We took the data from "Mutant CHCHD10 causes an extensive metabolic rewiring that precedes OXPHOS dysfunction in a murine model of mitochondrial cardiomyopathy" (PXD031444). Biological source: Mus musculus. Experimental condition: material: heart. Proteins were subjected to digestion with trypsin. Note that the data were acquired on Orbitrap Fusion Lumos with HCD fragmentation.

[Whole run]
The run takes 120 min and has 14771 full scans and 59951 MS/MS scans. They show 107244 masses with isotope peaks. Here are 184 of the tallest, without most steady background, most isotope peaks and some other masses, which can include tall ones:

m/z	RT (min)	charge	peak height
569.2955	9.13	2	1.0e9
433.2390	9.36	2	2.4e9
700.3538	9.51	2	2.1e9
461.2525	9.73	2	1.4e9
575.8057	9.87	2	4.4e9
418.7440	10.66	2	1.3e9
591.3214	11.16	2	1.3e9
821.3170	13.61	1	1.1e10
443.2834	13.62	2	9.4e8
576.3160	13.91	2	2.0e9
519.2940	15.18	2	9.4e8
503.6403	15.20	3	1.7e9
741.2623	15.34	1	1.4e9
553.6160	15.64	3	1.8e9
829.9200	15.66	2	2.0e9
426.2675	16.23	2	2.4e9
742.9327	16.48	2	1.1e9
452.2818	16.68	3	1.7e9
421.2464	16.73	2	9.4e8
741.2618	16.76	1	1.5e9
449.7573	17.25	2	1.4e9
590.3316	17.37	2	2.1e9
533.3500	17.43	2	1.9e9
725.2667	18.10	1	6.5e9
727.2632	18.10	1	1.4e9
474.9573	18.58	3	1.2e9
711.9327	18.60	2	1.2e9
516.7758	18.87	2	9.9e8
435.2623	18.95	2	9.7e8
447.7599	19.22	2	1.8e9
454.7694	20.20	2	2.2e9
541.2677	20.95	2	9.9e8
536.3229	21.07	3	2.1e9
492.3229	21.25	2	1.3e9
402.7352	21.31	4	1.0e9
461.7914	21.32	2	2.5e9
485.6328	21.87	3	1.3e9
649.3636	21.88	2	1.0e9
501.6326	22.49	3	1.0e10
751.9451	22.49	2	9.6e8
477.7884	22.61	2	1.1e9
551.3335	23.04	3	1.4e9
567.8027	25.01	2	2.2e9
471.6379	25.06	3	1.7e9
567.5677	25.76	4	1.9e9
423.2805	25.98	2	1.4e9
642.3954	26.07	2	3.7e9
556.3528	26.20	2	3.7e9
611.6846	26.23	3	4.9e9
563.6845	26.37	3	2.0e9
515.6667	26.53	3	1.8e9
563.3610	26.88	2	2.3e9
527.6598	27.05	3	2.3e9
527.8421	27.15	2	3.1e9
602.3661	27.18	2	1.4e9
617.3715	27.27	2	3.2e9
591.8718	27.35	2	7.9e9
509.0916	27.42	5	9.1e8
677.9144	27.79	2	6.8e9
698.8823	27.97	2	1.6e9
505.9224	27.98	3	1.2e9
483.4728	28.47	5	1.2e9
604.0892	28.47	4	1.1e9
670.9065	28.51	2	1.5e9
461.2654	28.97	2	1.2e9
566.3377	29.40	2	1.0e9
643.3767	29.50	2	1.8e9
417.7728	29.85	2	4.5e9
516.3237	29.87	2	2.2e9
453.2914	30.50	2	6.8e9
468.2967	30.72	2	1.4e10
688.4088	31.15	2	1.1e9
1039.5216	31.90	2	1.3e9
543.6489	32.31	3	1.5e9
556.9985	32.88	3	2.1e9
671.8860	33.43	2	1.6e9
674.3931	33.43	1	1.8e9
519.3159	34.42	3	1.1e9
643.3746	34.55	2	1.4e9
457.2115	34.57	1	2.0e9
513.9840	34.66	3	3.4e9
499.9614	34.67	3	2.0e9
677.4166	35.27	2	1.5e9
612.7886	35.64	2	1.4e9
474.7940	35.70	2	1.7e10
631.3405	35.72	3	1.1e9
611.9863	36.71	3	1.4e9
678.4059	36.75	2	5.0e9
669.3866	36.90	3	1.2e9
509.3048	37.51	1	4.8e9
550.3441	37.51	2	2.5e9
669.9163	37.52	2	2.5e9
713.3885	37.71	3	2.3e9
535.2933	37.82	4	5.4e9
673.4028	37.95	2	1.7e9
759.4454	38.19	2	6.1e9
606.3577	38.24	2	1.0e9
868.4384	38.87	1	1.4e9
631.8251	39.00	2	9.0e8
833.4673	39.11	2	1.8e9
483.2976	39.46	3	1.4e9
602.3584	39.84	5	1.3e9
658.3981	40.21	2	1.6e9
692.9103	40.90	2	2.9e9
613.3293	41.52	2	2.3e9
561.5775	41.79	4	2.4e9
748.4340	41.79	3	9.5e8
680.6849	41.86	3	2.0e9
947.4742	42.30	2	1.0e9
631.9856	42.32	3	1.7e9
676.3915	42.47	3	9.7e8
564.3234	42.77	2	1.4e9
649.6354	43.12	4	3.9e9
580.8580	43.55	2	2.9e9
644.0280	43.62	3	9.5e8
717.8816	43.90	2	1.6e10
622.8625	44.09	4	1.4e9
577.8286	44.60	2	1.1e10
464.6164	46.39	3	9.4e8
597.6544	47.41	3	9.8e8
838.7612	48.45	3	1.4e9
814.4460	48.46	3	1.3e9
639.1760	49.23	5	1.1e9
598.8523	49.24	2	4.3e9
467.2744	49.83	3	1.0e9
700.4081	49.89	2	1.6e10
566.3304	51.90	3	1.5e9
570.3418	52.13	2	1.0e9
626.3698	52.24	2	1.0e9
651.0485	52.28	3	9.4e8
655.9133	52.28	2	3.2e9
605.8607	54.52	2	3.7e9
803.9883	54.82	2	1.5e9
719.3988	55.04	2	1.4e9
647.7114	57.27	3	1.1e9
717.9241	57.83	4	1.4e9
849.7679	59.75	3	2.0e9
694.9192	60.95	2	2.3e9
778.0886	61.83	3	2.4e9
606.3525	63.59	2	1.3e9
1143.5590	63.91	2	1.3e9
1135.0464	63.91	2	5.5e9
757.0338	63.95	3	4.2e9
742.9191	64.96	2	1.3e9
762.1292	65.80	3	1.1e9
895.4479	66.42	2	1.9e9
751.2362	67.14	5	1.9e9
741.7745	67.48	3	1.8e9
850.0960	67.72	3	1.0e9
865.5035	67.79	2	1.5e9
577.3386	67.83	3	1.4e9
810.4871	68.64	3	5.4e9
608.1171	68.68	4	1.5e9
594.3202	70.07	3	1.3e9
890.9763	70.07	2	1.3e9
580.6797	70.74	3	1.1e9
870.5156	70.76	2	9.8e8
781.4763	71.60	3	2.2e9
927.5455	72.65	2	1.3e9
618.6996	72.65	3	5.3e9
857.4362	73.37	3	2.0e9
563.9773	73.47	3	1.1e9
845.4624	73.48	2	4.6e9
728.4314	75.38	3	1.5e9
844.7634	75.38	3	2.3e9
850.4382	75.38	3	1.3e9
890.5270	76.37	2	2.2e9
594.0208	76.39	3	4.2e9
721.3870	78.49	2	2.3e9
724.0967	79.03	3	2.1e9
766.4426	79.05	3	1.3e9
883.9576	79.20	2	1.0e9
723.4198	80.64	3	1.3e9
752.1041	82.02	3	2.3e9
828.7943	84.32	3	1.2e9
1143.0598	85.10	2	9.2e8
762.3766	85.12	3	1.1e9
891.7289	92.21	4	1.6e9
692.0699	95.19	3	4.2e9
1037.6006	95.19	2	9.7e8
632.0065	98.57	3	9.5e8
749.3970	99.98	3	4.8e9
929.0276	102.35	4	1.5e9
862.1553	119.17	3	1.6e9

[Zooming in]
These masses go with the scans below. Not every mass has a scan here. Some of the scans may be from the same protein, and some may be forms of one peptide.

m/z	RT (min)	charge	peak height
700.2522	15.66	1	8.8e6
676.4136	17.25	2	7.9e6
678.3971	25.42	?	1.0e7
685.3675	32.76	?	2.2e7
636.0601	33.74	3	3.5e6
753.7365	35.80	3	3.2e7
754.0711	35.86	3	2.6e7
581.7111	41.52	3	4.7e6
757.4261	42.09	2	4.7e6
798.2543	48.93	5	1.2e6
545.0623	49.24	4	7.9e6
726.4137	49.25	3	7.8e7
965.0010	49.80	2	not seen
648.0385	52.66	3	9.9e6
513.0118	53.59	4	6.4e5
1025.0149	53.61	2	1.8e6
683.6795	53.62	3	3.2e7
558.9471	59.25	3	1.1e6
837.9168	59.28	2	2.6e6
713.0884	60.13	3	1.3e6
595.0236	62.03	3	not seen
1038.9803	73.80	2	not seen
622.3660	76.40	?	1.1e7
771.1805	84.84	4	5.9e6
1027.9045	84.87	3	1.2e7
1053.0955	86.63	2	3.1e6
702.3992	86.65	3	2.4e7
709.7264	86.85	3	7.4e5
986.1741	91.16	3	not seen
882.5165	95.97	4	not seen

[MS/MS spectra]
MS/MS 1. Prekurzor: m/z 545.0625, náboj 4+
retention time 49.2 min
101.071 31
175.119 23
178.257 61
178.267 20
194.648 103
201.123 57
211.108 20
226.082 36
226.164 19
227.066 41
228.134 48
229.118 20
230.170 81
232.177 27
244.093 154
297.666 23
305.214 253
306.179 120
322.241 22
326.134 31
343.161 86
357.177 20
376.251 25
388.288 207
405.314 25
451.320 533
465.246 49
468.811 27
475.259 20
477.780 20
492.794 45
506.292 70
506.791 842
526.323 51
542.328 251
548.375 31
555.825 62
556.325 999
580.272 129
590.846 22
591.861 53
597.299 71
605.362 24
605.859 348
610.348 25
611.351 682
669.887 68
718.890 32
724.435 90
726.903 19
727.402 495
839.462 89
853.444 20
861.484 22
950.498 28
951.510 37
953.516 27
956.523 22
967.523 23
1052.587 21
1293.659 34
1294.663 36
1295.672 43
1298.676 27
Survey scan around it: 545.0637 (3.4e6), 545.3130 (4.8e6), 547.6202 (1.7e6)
Assignments: 451.320 (y1), 226.164 (y1++), 611.351 (y2), 306.179 (y2++), 724.435 (y3), 839.462 (y4), 967.523 (y5), 465.246 (b1), 580.272 (b2), 506.791 (b3++), 556.325 (b4++), 605.859 (b5++), 669.887 (b6++), 727.402 (b7++), 297.666 (y2-NH3++), 950.498 (y5-NH3), 475.259 (y5-H2O++), 718.890 (b7-NH3++), 201.123 (int. DL-CO), 228.134 (int. VQ), 229.118 (int. DL), 244.093 (int. QD), 343.161 (int. VQD), 357.177 (int. QDL), 101.071 (imm. Q), 305.214 (intact tag)
Match: (tmtpro)-C(cam)DK(tmtpro)VVQDLC(cam)K(tmtpro), 0.99

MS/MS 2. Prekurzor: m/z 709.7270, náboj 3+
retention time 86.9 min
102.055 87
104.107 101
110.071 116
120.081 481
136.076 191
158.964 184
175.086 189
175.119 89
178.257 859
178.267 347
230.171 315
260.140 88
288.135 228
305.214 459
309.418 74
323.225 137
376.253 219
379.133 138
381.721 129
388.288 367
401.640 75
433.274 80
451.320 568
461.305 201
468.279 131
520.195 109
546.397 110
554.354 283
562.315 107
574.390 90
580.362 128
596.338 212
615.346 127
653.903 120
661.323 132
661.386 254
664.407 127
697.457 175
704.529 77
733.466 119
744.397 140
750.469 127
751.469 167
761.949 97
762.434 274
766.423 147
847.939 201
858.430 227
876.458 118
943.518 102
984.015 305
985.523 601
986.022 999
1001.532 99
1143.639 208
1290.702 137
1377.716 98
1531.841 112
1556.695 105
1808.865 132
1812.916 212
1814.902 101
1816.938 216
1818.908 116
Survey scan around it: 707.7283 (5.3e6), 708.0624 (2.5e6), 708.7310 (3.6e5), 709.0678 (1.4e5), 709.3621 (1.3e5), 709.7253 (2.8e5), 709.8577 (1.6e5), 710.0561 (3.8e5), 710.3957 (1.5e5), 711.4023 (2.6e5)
Assignments: 451.320 (y1), 580.362 (y2), 1143.639 (y7), 1531.841 (y10), 766.423 (y10++), 847.939 (y11++), 876.458 (y12++), 376.253 (b1), 433.274 (b2), 596.338 (b3), 102.055 (imm. E), 136.076 (imm. Y), 305.214 (intact tag)
Match: (tmtpro)-AGYPQYVSEILEK(tmtpro) with a sodium ion in place of a proton (+21.982 Da); the site is not settled, 0.90

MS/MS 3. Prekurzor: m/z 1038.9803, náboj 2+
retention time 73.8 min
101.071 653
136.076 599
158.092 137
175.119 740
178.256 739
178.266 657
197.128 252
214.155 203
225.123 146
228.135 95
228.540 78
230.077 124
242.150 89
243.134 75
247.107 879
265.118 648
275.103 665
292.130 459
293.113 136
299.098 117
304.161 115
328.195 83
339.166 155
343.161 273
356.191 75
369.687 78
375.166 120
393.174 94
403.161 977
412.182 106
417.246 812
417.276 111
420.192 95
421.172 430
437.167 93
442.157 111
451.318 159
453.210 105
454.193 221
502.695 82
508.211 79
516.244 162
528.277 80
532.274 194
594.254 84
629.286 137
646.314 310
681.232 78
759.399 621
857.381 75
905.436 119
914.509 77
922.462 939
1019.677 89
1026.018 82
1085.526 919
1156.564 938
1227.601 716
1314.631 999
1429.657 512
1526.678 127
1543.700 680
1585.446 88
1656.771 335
Assignments: none
Match: no confident match

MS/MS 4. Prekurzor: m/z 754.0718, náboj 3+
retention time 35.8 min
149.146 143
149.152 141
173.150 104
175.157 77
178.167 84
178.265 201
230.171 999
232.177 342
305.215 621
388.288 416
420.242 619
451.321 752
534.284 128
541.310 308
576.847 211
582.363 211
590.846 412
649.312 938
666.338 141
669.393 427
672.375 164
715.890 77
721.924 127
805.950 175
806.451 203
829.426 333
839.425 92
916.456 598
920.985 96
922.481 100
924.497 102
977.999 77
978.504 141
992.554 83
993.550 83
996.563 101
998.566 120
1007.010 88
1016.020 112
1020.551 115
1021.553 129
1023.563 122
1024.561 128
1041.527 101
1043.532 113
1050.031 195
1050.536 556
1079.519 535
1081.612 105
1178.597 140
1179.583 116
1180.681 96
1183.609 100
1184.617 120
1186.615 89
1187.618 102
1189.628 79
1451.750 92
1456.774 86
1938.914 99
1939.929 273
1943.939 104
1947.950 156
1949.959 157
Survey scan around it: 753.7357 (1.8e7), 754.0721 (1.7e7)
Assignments: 451.321 (y1), 582.363 (y2), 669.393 (y3), 829.426 (y4), 916.456 (y5), 1079.519 (y6), 1178.597 (y7), 805.950 (y8++), 420.242 (b1), 534.284 (b2), 649.312 (b3), 1081.612 (b4), 541.310 (b4++), 1180.681 (b5), 590.846 (b5++), 672.375 (b6++), 715.890 (b7++), 839.425 (b9++), 305.215 (intact tag), 806.451 (y8++ M+1)
Match: (tmtpro)-DNDK(tmtpro)VYSC(cam)SMK(tmtpro) selected as M+1, 0.99

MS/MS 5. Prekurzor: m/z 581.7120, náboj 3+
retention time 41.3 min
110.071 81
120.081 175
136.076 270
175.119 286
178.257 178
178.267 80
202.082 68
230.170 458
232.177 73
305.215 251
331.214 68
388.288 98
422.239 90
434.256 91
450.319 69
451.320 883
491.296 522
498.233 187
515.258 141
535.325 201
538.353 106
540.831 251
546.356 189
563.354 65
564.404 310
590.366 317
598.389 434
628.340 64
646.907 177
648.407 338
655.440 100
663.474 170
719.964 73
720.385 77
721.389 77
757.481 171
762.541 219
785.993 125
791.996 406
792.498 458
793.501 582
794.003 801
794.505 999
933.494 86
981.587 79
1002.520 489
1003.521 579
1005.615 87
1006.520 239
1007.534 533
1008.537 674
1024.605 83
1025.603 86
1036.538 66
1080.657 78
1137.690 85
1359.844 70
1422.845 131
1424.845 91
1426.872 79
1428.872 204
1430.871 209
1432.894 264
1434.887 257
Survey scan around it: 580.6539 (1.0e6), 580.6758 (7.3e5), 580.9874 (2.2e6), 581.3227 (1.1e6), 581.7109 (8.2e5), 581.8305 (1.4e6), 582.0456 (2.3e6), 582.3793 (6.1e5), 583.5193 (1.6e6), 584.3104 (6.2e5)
Assignments: 451.320 (y1), 564.404 (y2), 663.474 (y3), 762.541 (y4), 655.440 (y6++), 434.256 (b1), 981.587 (b3), 491.296 (b3++), 1080.657 (b4), 540.831 (b4++), 590.366 (b5++), 646.907 (b6++), 305.215 (intact tag)
Match: (tmtpro)-EK(tmtpro)DVVIK(tmtpro), 0.99

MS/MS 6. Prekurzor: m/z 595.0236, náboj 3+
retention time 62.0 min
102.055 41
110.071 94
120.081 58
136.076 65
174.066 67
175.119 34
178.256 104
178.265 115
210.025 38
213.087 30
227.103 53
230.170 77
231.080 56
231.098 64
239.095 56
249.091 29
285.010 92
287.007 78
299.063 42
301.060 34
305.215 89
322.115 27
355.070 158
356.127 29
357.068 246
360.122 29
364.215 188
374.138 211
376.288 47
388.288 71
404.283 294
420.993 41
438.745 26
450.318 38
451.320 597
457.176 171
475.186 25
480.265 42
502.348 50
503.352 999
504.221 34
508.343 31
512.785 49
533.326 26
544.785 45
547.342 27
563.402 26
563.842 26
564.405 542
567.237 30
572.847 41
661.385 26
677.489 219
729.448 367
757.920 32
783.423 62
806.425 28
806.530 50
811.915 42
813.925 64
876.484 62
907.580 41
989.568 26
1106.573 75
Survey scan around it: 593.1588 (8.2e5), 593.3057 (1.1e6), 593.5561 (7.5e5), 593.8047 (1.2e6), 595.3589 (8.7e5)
Assignments: 451.320 (y1), 564.405 (y2), 677.489 (y3), 806.530 (y4), 907.580 (y5), 404.283 (b1), 503.352 (b2), 729.448 (b4), 876.484 (b5), 1106.573 (b7), 376.288 (a1), 213.087 (int. TE-H2O), 227.103 (int. PE), 231.080 (int. M(ox)T-H2O), 231.098 (int. TE), 249.091 (int. M(ox)T), 356.127 (int. PEM(ox)-H2O), 374.138 (int. PEM(ox)), 475.186 (int. PEM(ox)T), 102.055 (imm. E), 305.215 (intact tag)
Match: (tmtpro)-VVPEM(ox)TEILK(tmtpro), 0.99

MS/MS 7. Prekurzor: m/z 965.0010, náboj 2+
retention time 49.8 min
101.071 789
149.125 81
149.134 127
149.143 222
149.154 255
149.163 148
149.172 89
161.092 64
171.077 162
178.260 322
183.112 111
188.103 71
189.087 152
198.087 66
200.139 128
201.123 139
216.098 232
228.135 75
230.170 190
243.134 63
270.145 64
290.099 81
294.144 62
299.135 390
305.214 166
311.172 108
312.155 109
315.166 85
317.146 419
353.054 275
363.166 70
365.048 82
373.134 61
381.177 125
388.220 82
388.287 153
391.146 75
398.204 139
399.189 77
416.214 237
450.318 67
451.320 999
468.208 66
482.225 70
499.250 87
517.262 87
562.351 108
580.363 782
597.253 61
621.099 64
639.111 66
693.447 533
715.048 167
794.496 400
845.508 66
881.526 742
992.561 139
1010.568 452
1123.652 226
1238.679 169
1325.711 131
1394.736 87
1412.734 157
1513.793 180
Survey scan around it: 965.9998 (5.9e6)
Assignments: 451.320 (y1), 580.363 (y2), 693.447 (y3), 794.496 (y4), 881.526 (y5), 1010.568 (y6), 1123.652 (y7), 1238.679 (y8), 1325.711 (y9), 1412.734 (y10), 1513.793 (y11), 189.087 (b2), 317.146 (b3), 416.214 (b4), 517.262 (b5), 562.351 (y2-H2O), 992.561 (y6-H2O), 1394.736 (y10-H2O), 171.077 (b2-H2O), 299.135 (b3-H2O), 398.204 (b4-H2O), 399.189 (b4-NH3), 499.250 (b5-H2O), 161.092 (a2), 388.220 (a4), 183.112 (int. VT-H2O), 188.103 (int. SQ-CO), 198.087 (int. SQ-H2O), 200.139 (int. QV-CO), 201.123 (int. VT), 216.098 (int. SQ), 228.135 (int. QV), 243.134 (int. LE), 290.099 (int. SSD), 315.166 (int. SQV), 391.146 (int. TSSD), 101.071 (imm. Q), 305.214 (intact tag)
Match: TSQVTSSDLESTLEK(tmtpro), 0.99

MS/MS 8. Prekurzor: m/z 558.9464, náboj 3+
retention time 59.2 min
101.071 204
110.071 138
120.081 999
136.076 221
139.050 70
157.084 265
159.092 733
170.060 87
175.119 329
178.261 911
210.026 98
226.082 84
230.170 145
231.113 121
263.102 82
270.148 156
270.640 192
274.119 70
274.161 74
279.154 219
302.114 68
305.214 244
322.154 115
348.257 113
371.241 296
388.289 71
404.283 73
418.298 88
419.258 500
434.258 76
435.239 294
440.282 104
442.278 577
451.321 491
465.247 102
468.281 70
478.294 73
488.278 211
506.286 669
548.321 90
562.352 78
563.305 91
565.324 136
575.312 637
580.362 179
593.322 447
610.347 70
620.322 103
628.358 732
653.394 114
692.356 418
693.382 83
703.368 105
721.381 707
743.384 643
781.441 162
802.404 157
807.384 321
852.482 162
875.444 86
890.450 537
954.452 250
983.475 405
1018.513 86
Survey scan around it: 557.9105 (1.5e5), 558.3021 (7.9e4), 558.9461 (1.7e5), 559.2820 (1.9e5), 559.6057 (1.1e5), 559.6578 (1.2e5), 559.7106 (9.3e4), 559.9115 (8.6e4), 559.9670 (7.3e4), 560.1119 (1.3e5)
Assignments: 175.119 (y1), 322.154 (y2), 435.239 (y3), 692.356 (y5), 807.384 (y6), 954.452 (y7), 419.258 (b1), 506.286 (b2), 593.322 (b3), 721.381 (b4), 983.475 (b6), 371.241 (y3-CH4SO), 442.278 (y4-CH4SO), 628.358 (y5-CH4SO), 743.384 (y6-CH4SO), 890.450 (y7-CH4SO), 1018.513 (y8-CH4SO), 488.278 (b2-H2O), 575.312 (b3-H2O), 703.368 (b4-H2O), 478.294 (a2), 565.324 (a3), 693.382 (a4), 263.102 (int. FD), 274.119 (int. DW-CO), 302.114 (int. DW), 101.071 (imm. Q), 120.081 (imm. F), 159.092 (imm. W), 305.214 (intact tag)
Match: (tmtpro)-NSSQFDWALM(ox)R, 0.99

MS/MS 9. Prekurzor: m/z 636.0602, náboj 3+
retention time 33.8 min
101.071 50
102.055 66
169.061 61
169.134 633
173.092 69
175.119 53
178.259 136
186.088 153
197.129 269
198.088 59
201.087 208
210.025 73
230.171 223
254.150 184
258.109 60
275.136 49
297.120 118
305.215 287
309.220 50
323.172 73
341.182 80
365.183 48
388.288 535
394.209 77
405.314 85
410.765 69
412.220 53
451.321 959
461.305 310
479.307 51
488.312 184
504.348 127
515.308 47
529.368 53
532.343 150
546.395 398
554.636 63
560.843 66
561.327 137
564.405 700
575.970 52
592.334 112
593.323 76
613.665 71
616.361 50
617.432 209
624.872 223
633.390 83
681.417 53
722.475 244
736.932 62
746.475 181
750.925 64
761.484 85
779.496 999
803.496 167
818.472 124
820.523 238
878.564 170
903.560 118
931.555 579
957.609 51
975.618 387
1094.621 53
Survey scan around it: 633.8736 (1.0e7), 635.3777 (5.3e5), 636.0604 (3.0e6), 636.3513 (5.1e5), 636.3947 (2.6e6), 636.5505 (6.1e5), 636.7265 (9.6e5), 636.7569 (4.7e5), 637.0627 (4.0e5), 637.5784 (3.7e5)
Assignments: 451.321 (y1), 564.405 (y2), 722.475 (y4), 779.496 (y5), 878.564 (y6), 975.618 (y7), 488.312 (y7++), 546.395 (b2), 617.432 (b3), 309.220 (b3++), 746.475 (b4), 803.496 (b5), 931.555 (b6), 761.484 (y5-H2O), 957.609 (y7-H2O), 479.307 (y7-H2O++), 529.368 (b2-NH3), 903.560 (a6), 169.134 (int. PV-CO), 173.092 (int. AE-CO), 186.088 (int. GQ), 197.129 (int. PV), 201.087 (int. AE), 254.150 (int. PVG), 258.109 (int. AEG), 341.182 (int. PVGS), 412.220 (int. PVGSA), 504.348 (int. K(tmtpro)A), 633.390 (int. K(tmtpro)AE), 101.071 (imm. Q), 102.055 (imm. E), 305.215 (intact tag)
Match: LK(tmtpro)AEGQPVGSALK(tmtpro), 0.99

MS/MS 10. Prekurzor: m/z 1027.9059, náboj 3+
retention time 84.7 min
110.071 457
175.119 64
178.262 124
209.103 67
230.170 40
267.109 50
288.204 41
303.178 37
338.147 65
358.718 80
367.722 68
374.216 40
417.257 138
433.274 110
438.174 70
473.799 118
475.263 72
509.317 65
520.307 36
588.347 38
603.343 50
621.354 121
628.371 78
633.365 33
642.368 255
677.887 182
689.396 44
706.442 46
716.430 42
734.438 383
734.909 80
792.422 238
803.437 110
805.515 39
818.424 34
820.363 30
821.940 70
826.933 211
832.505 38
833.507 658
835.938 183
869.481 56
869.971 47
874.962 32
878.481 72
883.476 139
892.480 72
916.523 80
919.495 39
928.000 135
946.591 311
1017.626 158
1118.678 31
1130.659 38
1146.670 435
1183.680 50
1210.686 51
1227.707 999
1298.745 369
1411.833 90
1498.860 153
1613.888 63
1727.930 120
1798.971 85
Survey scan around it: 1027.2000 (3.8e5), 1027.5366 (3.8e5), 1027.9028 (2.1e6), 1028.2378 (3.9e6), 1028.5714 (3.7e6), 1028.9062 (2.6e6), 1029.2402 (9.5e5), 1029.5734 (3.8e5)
Assignments: 175.119 (y1), 303.178 (y3), 374.216 (y4), 475.263 (y5), 588.347 (y6), 689.396 (y7), 803.437 (y8), 916.523 (y9), 1130.659 (y11), 1227.707 (y12), 1298.745 (y13), 1411.833 (y14), 1498.860 (y15), 1613.888 (y16), 1727.930 (y17), 1798.971 (y18), 433.274 (b1), 520.307 (b2), 621.354 (b3), 734.438 (b4), 833.507 (b5), 946.591 (b6), 1017.626 (b7), 1146.670 (b8), 642.368 (b9++), 677.887 (b10++), 734.909 (b11++), 792.422 (b12++), 835.938 (b13++), 892.480 (b14++), 928.000 (b15++), 1210.686 (y12-NH3), 603.343 (b3-H2O), 716.430 (b4-H2O), 633.365 (b9-H2O++), 826.933 (b13-H2O++), 883.476 (b14-H2O++), 706.442 (a4), 805.515 (a5), 1118.678 (a8), 209.103 (int. HA), 267.109 (int. EH), 338.147 (int. AEH), 438.174 (int. HAND), 110.071 (imm. H)
Match: (tmtpro)-QSTLVIAEHANDSLAPITLNTITAAGR, 0.99

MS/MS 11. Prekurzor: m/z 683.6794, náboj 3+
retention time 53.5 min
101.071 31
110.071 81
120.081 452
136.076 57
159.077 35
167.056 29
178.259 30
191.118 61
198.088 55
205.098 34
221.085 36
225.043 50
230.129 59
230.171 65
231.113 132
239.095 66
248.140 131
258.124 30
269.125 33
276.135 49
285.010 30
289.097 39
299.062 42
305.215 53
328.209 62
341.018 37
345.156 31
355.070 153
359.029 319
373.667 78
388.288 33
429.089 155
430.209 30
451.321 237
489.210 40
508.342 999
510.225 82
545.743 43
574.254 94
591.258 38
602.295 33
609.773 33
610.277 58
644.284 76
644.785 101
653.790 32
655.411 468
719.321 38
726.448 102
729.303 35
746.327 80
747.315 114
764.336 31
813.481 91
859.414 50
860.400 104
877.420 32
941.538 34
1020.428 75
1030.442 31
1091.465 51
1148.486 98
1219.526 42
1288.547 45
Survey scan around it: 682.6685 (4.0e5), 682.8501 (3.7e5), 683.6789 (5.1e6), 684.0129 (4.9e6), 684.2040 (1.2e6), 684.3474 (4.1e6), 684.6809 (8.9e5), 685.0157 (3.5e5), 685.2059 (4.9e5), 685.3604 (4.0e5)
Assignments: 451.321 (y1), 508.342 (y2), 655.411 (y3), 328.209 (y3++), 726.448 (y4), 813.481 (y5), 941.538 (y7), 276.135 (b2), 764.336 (b6), 877.420 (b7), 258.124 (b2-H2O), 345.156 (b3-H2O), 746.327 (b6-H2O), 747.315 (b6-NH3), 373.667 (b6-H2O++), 859.414 (b7-H2O), 860.400 (b7-NH3), 430.209 (b7-H2O++), 1020.428 (b8-NH3), 510.225 (b8-H2O++), 1091.465 (b9-NH3), 545.743 (b9-H2O++), 1148.486 (b10-NH3), 574.254 (b10-H2O++), 1219.526 (b11-NH3), 609.773 (b11-H2O++), 101.071 (a1), 248.140 (a2), 159.077 (int. AS), 205.098 (int. FG), 289.097 (int. C(cam)AG), 489.210 (int. SYTH), 110.071 (imm. H), 120.081 (imm. F), 136.076 (imm. Y), 305.215 (intact tag)
Match: QFSYTHIC(cam)AGASAFGK(tmtpro), 0.99

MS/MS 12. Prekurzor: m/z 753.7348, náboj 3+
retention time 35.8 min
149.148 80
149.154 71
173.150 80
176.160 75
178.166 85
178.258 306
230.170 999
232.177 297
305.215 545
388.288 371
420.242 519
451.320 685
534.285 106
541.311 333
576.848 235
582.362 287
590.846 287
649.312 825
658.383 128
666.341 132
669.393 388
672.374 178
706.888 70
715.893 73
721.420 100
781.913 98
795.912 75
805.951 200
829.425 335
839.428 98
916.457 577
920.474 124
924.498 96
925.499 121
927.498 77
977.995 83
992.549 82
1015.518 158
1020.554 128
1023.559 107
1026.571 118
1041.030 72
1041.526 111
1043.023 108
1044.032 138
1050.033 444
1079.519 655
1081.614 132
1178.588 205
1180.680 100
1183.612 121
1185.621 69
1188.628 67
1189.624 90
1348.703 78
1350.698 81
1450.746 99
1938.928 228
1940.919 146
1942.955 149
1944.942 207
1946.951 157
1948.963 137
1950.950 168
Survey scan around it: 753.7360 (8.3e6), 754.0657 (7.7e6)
Assignments: 451.320 (y1), 582.362 (y2), 669.393 (y3), 829.425 (y4), 916.457 (y5), 1079.519 (y6), 1178.588 (y7), 805.951 (y8++), 420.242 (b1), 534.285 (b2), 649.312 (b3), 1081.614 (b4), 541.311 (b4++), 1180.680 (b5), 590.846 (b5++), 672.374 (b6++), 715.893 (b7++), 795.912 (b8++), 839.428 (b9++), 706.888 (b7-H2O++), 305.215 (intact tag)
Match: (tmtpro)-DNDK(tmtpro)VYSC(cam)SMK(tmtpro), 0.99

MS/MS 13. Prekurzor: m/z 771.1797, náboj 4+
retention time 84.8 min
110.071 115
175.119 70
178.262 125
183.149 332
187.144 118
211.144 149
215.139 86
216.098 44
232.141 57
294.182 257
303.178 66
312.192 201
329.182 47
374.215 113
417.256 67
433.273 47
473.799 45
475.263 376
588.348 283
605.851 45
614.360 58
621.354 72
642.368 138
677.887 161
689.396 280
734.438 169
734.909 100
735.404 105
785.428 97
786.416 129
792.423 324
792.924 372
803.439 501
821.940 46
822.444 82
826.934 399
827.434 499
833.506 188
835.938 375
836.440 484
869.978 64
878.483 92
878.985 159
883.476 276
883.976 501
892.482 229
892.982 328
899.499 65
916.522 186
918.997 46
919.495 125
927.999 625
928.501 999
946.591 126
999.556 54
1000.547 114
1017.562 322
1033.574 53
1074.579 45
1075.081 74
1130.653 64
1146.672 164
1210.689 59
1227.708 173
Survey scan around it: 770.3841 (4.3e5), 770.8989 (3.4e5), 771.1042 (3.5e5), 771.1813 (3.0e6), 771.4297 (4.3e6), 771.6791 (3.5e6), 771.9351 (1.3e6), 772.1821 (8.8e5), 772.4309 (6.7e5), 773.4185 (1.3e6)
Same neutral mass as scan 10, at another charge and at about the same time. Recurring here: that scan's y4, y5, y6, y7, y8, y9, y11 and y12.
Assignments: 175.119 (y1), 232.141 (y2), 303.178 (y3), 374.215 (y4), 475.263 (y5), 588.348 (y6), 689.396 (y7), 803.439 (y8), 916.522 (y9), 1017.562 (y10), 1130.653 (y11), 1227.708 (y12), 614.360 (y12++), 433.273 (b1), 621.354 (b3), 734.438 (b4), 833.506 (b5), 946.591 (b6), 1146.672 (b8), 642.368 (b9++), 677.887 (b10++), 734.909 (b11++), 792.423 (b12++), 835.938 (b13++), 892.482 (b14++), 927.999 (b15++), 785.428 (y8-H2O), 786.416 (y8-NH3), 899.499 (y9-NH3), 999.556 (y10-H2O), 1000.547 (y10-NH3), 1210.689 (y12-NH3), 826.934 (b13-H2O++), 883.476 (b14-H2O++), 918.997 (b15-H2O++), 1074.579 (b18-H2O++), 1075.081 (b18-NH3++), 183.149 (int. PI-CO), 187.144 (int. TL-CO), 211.144 (int. PI), 215.139 (int. TL), 216.098 (int. NT), 294.182 (int. PIT-H2O), 312.192 (int. PIT), 329.182 (int. TLN), 110.071 (imm. H), 792.924 (b12++ M+1), 827.434 (b13-H2O++ M+1), 836.440 (b13++ M+1), 883.976 (b14-H2O++ M+1), 892.982 (b14++ M+1), 928.501 (b15++ M+1)
Match: (tmtpro)-QSTLVIAEHANDSLAPITLNTITAAGR, 0.99

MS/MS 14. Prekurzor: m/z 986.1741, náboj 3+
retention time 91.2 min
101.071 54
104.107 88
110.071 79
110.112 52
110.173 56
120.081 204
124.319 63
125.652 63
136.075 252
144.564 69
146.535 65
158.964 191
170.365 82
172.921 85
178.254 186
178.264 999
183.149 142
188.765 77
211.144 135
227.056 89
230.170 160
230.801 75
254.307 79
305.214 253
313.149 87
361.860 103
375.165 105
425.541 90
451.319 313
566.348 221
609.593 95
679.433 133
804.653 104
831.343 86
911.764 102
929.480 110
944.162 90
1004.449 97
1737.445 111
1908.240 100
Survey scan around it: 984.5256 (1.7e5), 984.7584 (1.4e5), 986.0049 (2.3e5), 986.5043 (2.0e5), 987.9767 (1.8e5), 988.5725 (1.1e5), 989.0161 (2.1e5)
Assignments: none
Match: unidentified

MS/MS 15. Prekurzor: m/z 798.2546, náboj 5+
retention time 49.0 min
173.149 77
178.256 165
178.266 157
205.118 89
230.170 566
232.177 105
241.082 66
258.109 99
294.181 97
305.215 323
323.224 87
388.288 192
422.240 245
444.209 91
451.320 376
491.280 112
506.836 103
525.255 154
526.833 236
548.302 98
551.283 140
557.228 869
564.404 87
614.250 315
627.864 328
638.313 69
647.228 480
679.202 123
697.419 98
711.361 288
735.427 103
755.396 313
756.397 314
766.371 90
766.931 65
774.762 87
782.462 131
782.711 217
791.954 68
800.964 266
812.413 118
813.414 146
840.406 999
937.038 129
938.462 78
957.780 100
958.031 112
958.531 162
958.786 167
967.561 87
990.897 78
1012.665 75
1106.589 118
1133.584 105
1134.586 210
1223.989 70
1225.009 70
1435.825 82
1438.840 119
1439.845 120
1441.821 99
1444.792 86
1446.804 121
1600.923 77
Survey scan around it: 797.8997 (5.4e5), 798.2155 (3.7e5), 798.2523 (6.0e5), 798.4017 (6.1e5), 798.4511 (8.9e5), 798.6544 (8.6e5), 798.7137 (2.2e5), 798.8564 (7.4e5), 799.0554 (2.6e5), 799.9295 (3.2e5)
Assignments: 451.320 (y1), 1012.665 (y3), 506.836 (y3++), 1600.923 (y8), 800.964 (y8++), 697.419 (y10+++), 526.833 (b4++), 627.864 (b6++), 791.954 (b9++), 305.215 (intact tag)
Match: (tmtpro)-TK(tmtpro)VDSDITNEADGK(tmtpro)PQTFDK(tmtpro)EK(tmtpro), 0.90
Likely also present: (tmtpro)-ADGYEPPVQESV, 2+, precursor 797.90. Ions: 205.118 (y2), 491.280 (b2), 548.302 (b3), 711.361 (b4), 755.396 (y7), 840.406 (b5), 1133.584 (b8)

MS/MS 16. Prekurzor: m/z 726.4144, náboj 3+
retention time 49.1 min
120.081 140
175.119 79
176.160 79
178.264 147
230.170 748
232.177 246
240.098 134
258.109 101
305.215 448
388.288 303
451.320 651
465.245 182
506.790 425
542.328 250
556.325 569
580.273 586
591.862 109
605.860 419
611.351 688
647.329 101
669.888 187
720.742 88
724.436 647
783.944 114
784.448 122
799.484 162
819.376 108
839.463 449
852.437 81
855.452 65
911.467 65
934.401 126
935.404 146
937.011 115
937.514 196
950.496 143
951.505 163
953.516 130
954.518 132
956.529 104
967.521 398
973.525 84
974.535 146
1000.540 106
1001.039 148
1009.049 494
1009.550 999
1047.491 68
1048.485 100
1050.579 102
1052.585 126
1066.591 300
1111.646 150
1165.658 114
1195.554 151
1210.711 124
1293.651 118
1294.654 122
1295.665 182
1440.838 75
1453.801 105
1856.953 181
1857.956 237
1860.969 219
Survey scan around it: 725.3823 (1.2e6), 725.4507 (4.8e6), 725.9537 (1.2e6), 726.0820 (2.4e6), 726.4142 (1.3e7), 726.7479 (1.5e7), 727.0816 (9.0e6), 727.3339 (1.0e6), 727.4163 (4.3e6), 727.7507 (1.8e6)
The same neutral mass as scan 1, in a different charge state and at about the same time. The peaks in common include scan 1's b4++, b5++, b6++, y1, y2, y3, y4 and y5.
Assignments: 451.320 (y1), 611.351 (y2), 724.436 (y3), 839.463 (y4), 967.521 (y5), 1066.591 (y6), 1165.658 (y7), 799.484 (y8++), 465.245 (b1), 580.273 (b2), 506.790 (b3++), 1111.646 (b4), 556.325 (b4++), 1210.711 (b5), 605.860 (b5++), 669.888 (b6++), 1453.801 (b7), 783.944 (b8++), 950.496 (y5-NH3), 855.452 (b9-NH3++), 720.742 (p-NH3+++), 305.215 (intact tag), 784.448 (b8++ M+1), 951.505 (y5-NH3 M+1)
Match: (tmtpro)-C(cam)DK(tmtpro)VVQDLC(cam)K(tmtpro), 0.99

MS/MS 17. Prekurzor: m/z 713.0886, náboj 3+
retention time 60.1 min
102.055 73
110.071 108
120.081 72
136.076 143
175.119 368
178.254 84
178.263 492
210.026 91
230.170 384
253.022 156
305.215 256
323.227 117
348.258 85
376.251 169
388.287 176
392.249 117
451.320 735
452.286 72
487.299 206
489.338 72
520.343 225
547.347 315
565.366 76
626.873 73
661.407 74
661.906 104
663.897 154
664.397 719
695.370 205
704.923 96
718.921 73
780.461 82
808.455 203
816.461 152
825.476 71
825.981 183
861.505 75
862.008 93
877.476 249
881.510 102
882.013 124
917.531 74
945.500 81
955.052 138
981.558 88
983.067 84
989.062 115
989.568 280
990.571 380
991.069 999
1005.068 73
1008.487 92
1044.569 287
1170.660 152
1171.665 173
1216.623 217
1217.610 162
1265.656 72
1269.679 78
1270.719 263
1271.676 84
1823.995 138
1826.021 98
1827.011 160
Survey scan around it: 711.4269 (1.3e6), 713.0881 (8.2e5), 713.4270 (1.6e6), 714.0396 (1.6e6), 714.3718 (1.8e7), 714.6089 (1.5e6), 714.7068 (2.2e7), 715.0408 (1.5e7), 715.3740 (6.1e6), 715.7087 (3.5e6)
Assignments: 175.119 (y1), 487.299 (y4), 816.461 (y7), 945.500 (y8), 1044.569 (y9), 1216.623 (y11), 881.510 (y13++), 376.251 (b1), 489.338 (b2), 547.347 (b5++), 661.407 (b7++), 704.923 (b8++), 825.981 (b10++), 861.505 (b11++), 348.258 (a1), 102.055 (imm. E), 305.215 (intact tag), 661.906 (b7++ M+1), 862.008 (b11++ M+1), 882.013 (y13++ M+1)
Match: (tmtpro)-ALK(tmtpro)GDVESIEAIQR, 0.99

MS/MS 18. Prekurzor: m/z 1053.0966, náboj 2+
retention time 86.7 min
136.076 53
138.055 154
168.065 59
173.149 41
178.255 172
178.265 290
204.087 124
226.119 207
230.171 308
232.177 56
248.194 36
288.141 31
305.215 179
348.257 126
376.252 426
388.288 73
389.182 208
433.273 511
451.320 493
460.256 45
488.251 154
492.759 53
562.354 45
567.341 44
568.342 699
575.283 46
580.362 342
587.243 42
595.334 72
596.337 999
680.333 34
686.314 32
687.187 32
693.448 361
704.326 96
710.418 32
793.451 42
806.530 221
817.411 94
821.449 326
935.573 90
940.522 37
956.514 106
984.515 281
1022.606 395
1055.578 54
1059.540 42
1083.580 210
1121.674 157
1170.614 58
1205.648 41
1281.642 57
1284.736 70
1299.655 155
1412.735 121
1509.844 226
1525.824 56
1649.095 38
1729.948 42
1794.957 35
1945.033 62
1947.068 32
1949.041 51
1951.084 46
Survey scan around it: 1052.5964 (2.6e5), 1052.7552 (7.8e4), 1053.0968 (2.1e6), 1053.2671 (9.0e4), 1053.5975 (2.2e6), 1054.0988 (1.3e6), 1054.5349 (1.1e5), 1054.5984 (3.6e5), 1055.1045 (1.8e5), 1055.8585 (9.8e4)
Compared with scan 2, the neutral mass is about 21.98 Da lighter. Shared peaks include that scan's b1, b2, b3, y1 and y2. Moved by the same mass: scan 2's y7 to 1121.674, y10 to 1509.844.
Assignments: 451.320 (y1), 580.362 (y2), 693.448 (y3), 806.530 (y4), 935.573 (y5), 1022.606 (y6), 1121.674 (y7), 1284.736 (y8), 1509.844 (y10), 1729.948 (y12), 376.252 (b1), 433.273 (b2), 596.337 (b3), 821.449 (b5), 984.515 (b6), 1083.580 (b7), 1170.614 (b8), 1299.655 (b9), 1412.735 (b10), 1525.824 (b11), 562.354 (y2-H2O), 1281.642 (b9-H2O), 348.257 (a1), 568.342 (a3), 793.451 (a5), 956.514 (a6), 1055.578 (a7), 226.119 (int. PQ), 389.182 (int. YPQ), 488.251 (int. PQYV), 575.283 (int. PQYVS), 704.326 (int. PQYVSE), 136.076 (imm. Y), 305.215 (intact tag)
Match: (tmtpro)-AGYPQYVSEILEK(tmtpro), 0.99

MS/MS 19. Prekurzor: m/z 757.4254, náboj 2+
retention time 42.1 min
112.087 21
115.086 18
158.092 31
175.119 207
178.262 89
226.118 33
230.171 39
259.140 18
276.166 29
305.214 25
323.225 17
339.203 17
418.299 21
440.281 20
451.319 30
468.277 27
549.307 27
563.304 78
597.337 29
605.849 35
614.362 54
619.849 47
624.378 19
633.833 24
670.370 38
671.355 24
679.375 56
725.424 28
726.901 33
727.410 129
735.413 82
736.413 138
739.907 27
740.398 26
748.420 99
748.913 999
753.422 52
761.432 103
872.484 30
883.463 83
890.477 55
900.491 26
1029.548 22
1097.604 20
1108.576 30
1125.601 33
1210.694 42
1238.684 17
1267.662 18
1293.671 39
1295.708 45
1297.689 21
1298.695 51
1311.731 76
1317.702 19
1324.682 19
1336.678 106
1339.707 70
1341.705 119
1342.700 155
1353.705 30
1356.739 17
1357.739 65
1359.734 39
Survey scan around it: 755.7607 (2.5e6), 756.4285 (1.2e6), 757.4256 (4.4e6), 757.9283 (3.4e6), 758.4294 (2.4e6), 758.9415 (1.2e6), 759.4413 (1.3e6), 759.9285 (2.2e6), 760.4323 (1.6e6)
Assignments: 175.119 (y1), 276.166 (y2), 614.362 (y5), 761.432 (y6), 890.477 (y7), 468.277 (b1), 624.378 (b2), 753.422 (b3), 900.491 (b4), 1125.601 (b6), 563.304 (b6++), 1238.684 (b7), 619.849 (b7++), 670.370 (b8++), 158.092 (y1-NH3), 259.140 (y2-NH3), 597.337 (y5-NH3), 1029.548 (y8-NH3), 735.413 (b3-H2O), 883.463 (b4-NH3), 1108.576 (b6-NH3), 440.281 (a1), 725.424 (a3), 1097.604 (a6), 1210.694 (a7), 748.420 (p-H2O++), 748.913 (p-NH3++), 226.118 (int. PQ), 339.203 (int. PQL), 112.087 (imm. R-NH3), 305.214 (intact tag)
Match: (tmtpro)-YREFPQLTR, 0.99

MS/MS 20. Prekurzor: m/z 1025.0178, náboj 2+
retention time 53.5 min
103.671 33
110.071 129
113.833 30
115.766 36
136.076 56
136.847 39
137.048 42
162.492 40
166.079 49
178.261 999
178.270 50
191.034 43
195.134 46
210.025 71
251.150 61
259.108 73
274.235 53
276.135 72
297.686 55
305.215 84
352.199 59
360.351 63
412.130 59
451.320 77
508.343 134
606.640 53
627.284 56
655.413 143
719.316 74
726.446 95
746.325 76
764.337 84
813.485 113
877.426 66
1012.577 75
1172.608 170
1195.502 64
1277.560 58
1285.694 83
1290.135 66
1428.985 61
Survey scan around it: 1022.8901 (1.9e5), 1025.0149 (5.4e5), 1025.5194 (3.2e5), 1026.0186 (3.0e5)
The same neutral mass as scan 11, at another charge and at about the same time. Shared peaks include that scan's b2, b6, b7, y1, y2, y3, y4 and y5.
Assignments: 451.320 (y1), 508.343 (y2), 655.413 (y3), 726.446 (y4), 813.485 (y5), 1012.577 (y8), 1172.608 (y9), 1285.694 (y10), 276.135 (b2), 627.284 (b5), 764.337 (b6), 877.426 (b7), 259.108 (b2-NH3), 746.325 (b6-H2O), 352.199 (int. THI), 110.071 (imm. H), 136.076 (imm. Y), 305.215 (intact tag)
Match: QFSYTHIC(cam)AGASAFGK(tmtpro), 0.99

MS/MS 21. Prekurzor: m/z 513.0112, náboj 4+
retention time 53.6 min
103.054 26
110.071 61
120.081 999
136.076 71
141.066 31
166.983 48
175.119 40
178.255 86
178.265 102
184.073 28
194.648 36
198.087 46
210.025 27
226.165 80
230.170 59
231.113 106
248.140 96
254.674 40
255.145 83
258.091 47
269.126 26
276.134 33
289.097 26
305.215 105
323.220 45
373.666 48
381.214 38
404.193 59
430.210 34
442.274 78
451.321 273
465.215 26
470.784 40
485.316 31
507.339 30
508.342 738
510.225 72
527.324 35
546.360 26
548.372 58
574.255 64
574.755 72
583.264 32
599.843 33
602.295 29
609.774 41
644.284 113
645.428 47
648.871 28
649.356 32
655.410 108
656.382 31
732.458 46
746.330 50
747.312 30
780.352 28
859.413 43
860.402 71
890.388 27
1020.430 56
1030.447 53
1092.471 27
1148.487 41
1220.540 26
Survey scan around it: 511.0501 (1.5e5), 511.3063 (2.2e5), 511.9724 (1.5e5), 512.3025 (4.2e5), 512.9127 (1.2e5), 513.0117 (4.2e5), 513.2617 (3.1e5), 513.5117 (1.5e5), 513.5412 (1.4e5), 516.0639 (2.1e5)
Same neutral mass as scan 11, at another charge and at about the same time. Shared peaks include that scan's b2, y1, y2 and y3.
Assignments: 451.321 (y1), 226.165 (y1++), 508.342 (y2), 254.674 (y2++), 655.410 (y3), 276.134 (b2), 583.264 (b10++), 746.330 (b6-H2O), 747.312 (b6-NH3), 373.666 (b6-H2O++), 859.413 (b7-H2O), 860.402 (b7-NH3), 430.210 (b7-H2O++), 1020.430 (b8-NH3), 510.225 (b8-H2O++), 1148.487 (b10-NH3), 574.255 (b10-H2O++), 609.774 (b11-H2O++), 248.140 (a2), 289.097 (int. C(cam)AG), 110.071 (imm. H), 120.081 (imm. F), 136.076 (imm. Y), 305.215 (intact tag), 574.755 (b10-H2O++ M+1)
Match: QFSYTHIC(cam)AGASAFGK(tmtpro), 0.75; another sequence or form, 0.25

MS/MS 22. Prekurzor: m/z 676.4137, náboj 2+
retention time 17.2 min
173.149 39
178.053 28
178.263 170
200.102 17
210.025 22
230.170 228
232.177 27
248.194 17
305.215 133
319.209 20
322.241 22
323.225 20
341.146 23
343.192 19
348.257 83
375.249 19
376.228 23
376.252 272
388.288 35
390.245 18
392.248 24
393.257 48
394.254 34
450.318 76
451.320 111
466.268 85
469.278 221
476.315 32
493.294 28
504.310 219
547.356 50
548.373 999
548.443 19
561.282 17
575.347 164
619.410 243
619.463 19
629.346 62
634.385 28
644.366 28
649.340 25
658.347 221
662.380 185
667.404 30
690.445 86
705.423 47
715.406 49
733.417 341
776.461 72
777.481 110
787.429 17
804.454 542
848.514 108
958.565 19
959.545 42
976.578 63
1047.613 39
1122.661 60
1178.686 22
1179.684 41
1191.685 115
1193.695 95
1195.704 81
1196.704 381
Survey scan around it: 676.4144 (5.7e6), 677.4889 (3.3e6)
Assignments: 451.320 (y1), 548.373 (y2), 619.410 (y3), 690.445 (y4), 848.514 (y6), 976.578 (y7), 376.252 (b1), 504.310 (b2), 662.380 (b4), 733.417 (b5), 804.454 (b6), 958.565 (y7-H2O), 959.545 (y7-NH3), 644.366 (b4-H2O), 715.406 (b5-H2O), 787.429 (b6-NH3), 348.257 (a1), 476.315 (a2), 634.385 (a4), 705.423 (a5), 776.461 (a6), 667.404 (p-H2O++), 305.215 (intact tag)
Match: (tmtpro)-AQSAAAPK(tmtpro), 0.60; (tmtpro)-AQASAPAK(tmtpro), 0.10; (tmtpro)-AQSAAPAK(tmtpro), 0.05; another sequence or form, 0.25
The order of two neighbouring residues is in doubt.

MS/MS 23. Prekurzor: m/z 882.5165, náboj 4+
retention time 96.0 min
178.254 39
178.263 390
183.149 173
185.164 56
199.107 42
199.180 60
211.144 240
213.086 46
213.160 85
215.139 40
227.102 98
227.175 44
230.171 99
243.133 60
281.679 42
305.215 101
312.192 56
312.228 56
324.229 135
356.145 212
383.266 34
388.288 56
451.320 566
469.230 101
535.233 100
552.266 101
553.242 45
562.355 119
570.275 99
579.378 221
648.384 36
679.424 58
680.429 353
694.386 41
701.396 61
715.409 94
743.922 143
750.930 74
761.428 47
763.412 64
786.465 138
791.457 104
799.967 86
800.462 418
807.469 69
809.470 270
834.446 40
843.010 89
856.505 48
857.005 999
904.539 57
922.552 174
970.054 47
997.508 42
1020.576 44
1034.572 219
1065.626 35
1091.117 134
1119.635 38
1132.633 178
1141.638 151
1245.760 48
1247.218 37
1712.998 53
Assignments: 451.320 (y1), 579.378 (y2), 680.429 (y3), 809.470 (y4), 922.552 (y5), 213.160 (b2), 312.228 (b3), 383.266 (b4), 648.384 (b6), 763.412 (b7), 834.446 (b8), 997.508 (b9), 715.409 (b10++), 743.922 (b11++), 800.462 (b12++), 1712.998 (b13), 857.005 (b13++), 970.054 (b15++), 1034.572 (b16++), 1091.117 (b17++), 1141.638 (b18++), 761.428 (b18+++), 562.355 (y2-NH3), 281.679 (y2-NH3++), 791.457 (y4-H2O), 904.539 (y5-H2O), 786.465 (y11-NH3++), 1132.633 (b18-H2O++), 185.164 (a2), 183.149 (int. LP-CO), 199.107 (int. TP), 199.180 (int. LL-CO), 211.144 (int. LP), 215.139 (int. LT), 227.102 (int. PE), 227.175 (int. LL), 243.133 (int. EL), 312.192 (int. LTP), 324.229 (int. LLP), 356.145 (int. PEE), 469.230 (int. LPEE), 570.275 (int. PEELT), 305.215 (intact tag)
Match: VLVAQHDAYK(tmtpro)GLLPEELTPLILETQK(tmtpro), 0.99

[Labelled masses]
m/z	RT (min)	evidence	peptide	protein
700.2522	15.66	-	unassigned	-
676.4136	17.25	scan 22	(tmtpro)-AQSAAAPK(tmtpro) (uncertain)	-
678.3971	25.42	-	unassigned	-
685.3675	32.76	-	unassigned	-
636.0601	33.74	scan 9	LK(tmtpro)AEGQPVGSALK(tmtpro)	Lrpprc
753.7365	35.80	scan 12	(tmtpro)-DNDK(tmtpro)VYSC(cam)SMK(tmtpro)	Lrpprc
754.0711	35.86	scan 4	(tmtpro)-DNDK(tmtpro)VYSC(cam)SMK(tmtpro) selected as M+1	Lrpprc
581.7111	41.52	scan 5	(tmtpro)-EK(tmtpro)DVVIK(tmtpro)	Lrpprc
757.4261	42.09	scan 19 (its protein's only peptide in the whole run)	(tmtpro)-YREFPQLTR	Ndufb2 (rests on one peptide)
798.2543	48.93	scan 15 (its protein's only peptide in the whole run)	(tmtpro)-TK(tmtpro)VDSDITNEADGK(tmtpro)PQTFDK(tmtpro)EK(tmtpro)	Iigp1 (rests on one peptide)
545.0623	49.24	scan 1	(tmtpro)-C(cam)DK(tmtpro)VVQDLC(cam)K(tmtpro)	Etfa
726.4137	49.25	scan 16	(tmtpro)-C(cam)DK(tmtpro)VVQDLC(cam)K(tmtpro)	Etfa
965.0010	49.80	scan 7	TSQVTSSDLESTLEK(tmtpro)	Lrpprc
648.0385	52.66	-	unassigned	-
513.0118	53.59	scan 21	QFSYTHIC(cam)AGASAFGK(tmtpro) (uncertain)	Etfa, if the peptide is right
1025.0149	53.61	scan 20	QFSYTHIC(cam)AGASAFGK(tmtpro)	Etfa
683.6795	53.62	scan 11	QFSYTHIC(cam)AGASAFGK(tmtpro)	Etfa
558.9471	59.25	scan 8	(tmtpro)-NSSQFDWALM(ox)R	Lrpprc
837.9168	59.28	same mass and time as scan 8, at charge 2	(tmtpro)-NSSQFDWALM(ox)R	Lrpprc
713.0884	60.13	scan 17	(tmtpro)-ALK(tmtpro)GDVESIEAIQR	Lrpprc
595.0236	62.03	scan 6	(tmtpro)-VVPEM(ox)TEILK(tmtpro)	Etfa
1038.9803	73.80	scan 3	unassigned	-
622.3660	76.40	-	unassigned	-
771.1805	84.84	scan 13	(tmtpro)-QSTLVIAEHANDSLAPITLNTITAAGR	Etfa
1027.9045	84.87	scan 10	(tmtpro)-QSTLVIAEHANDSLAPITLNTITAAGR	Etfa
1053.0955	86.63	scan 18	(tmtpro)-AGYPQYVSEILEK(tmtpro)	Lrpprc
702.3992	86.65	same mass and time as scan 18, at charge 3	(tmtpro)-AGYPQYVSEILEK(tmtpro)	Lrpprc
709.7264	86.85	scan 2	(tmtpro)-AGYPQYVSEILEK(tmtpro) with a sodium ion in place of a proton (+21.982 Da); the site is not settled	Lrpprc
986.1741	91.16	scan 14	unassigned	-
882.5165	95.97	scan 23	VLVAQHDAYK(tmtpro)GLLPEELTPLILETQK(tmtpro)	Etfa

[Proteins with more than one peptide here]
- Scans 1, 6, 10, 11, 13, 16, 20 and 23: 5 peptides of Electron transfer flavoprotein subunit alpha, mitochondrial (Etfa, Q99LC5). These scans cover residues 20-46, 60-69, 76-117 and 322-331 of its 333 residues. Scan 21 may belong here too.
- Scans 2, 4, 5, 7, 8, 9, 12, 17 and 18: 7 peptides of Leucine-rich PPR motif-containing protein, mitochondrial (Lrpprc, Q6PB66). These scans cover residues 78-88, 314-326, 655-682, 775-781, 1149-1162 and 1314-1324 of its 1392 residues.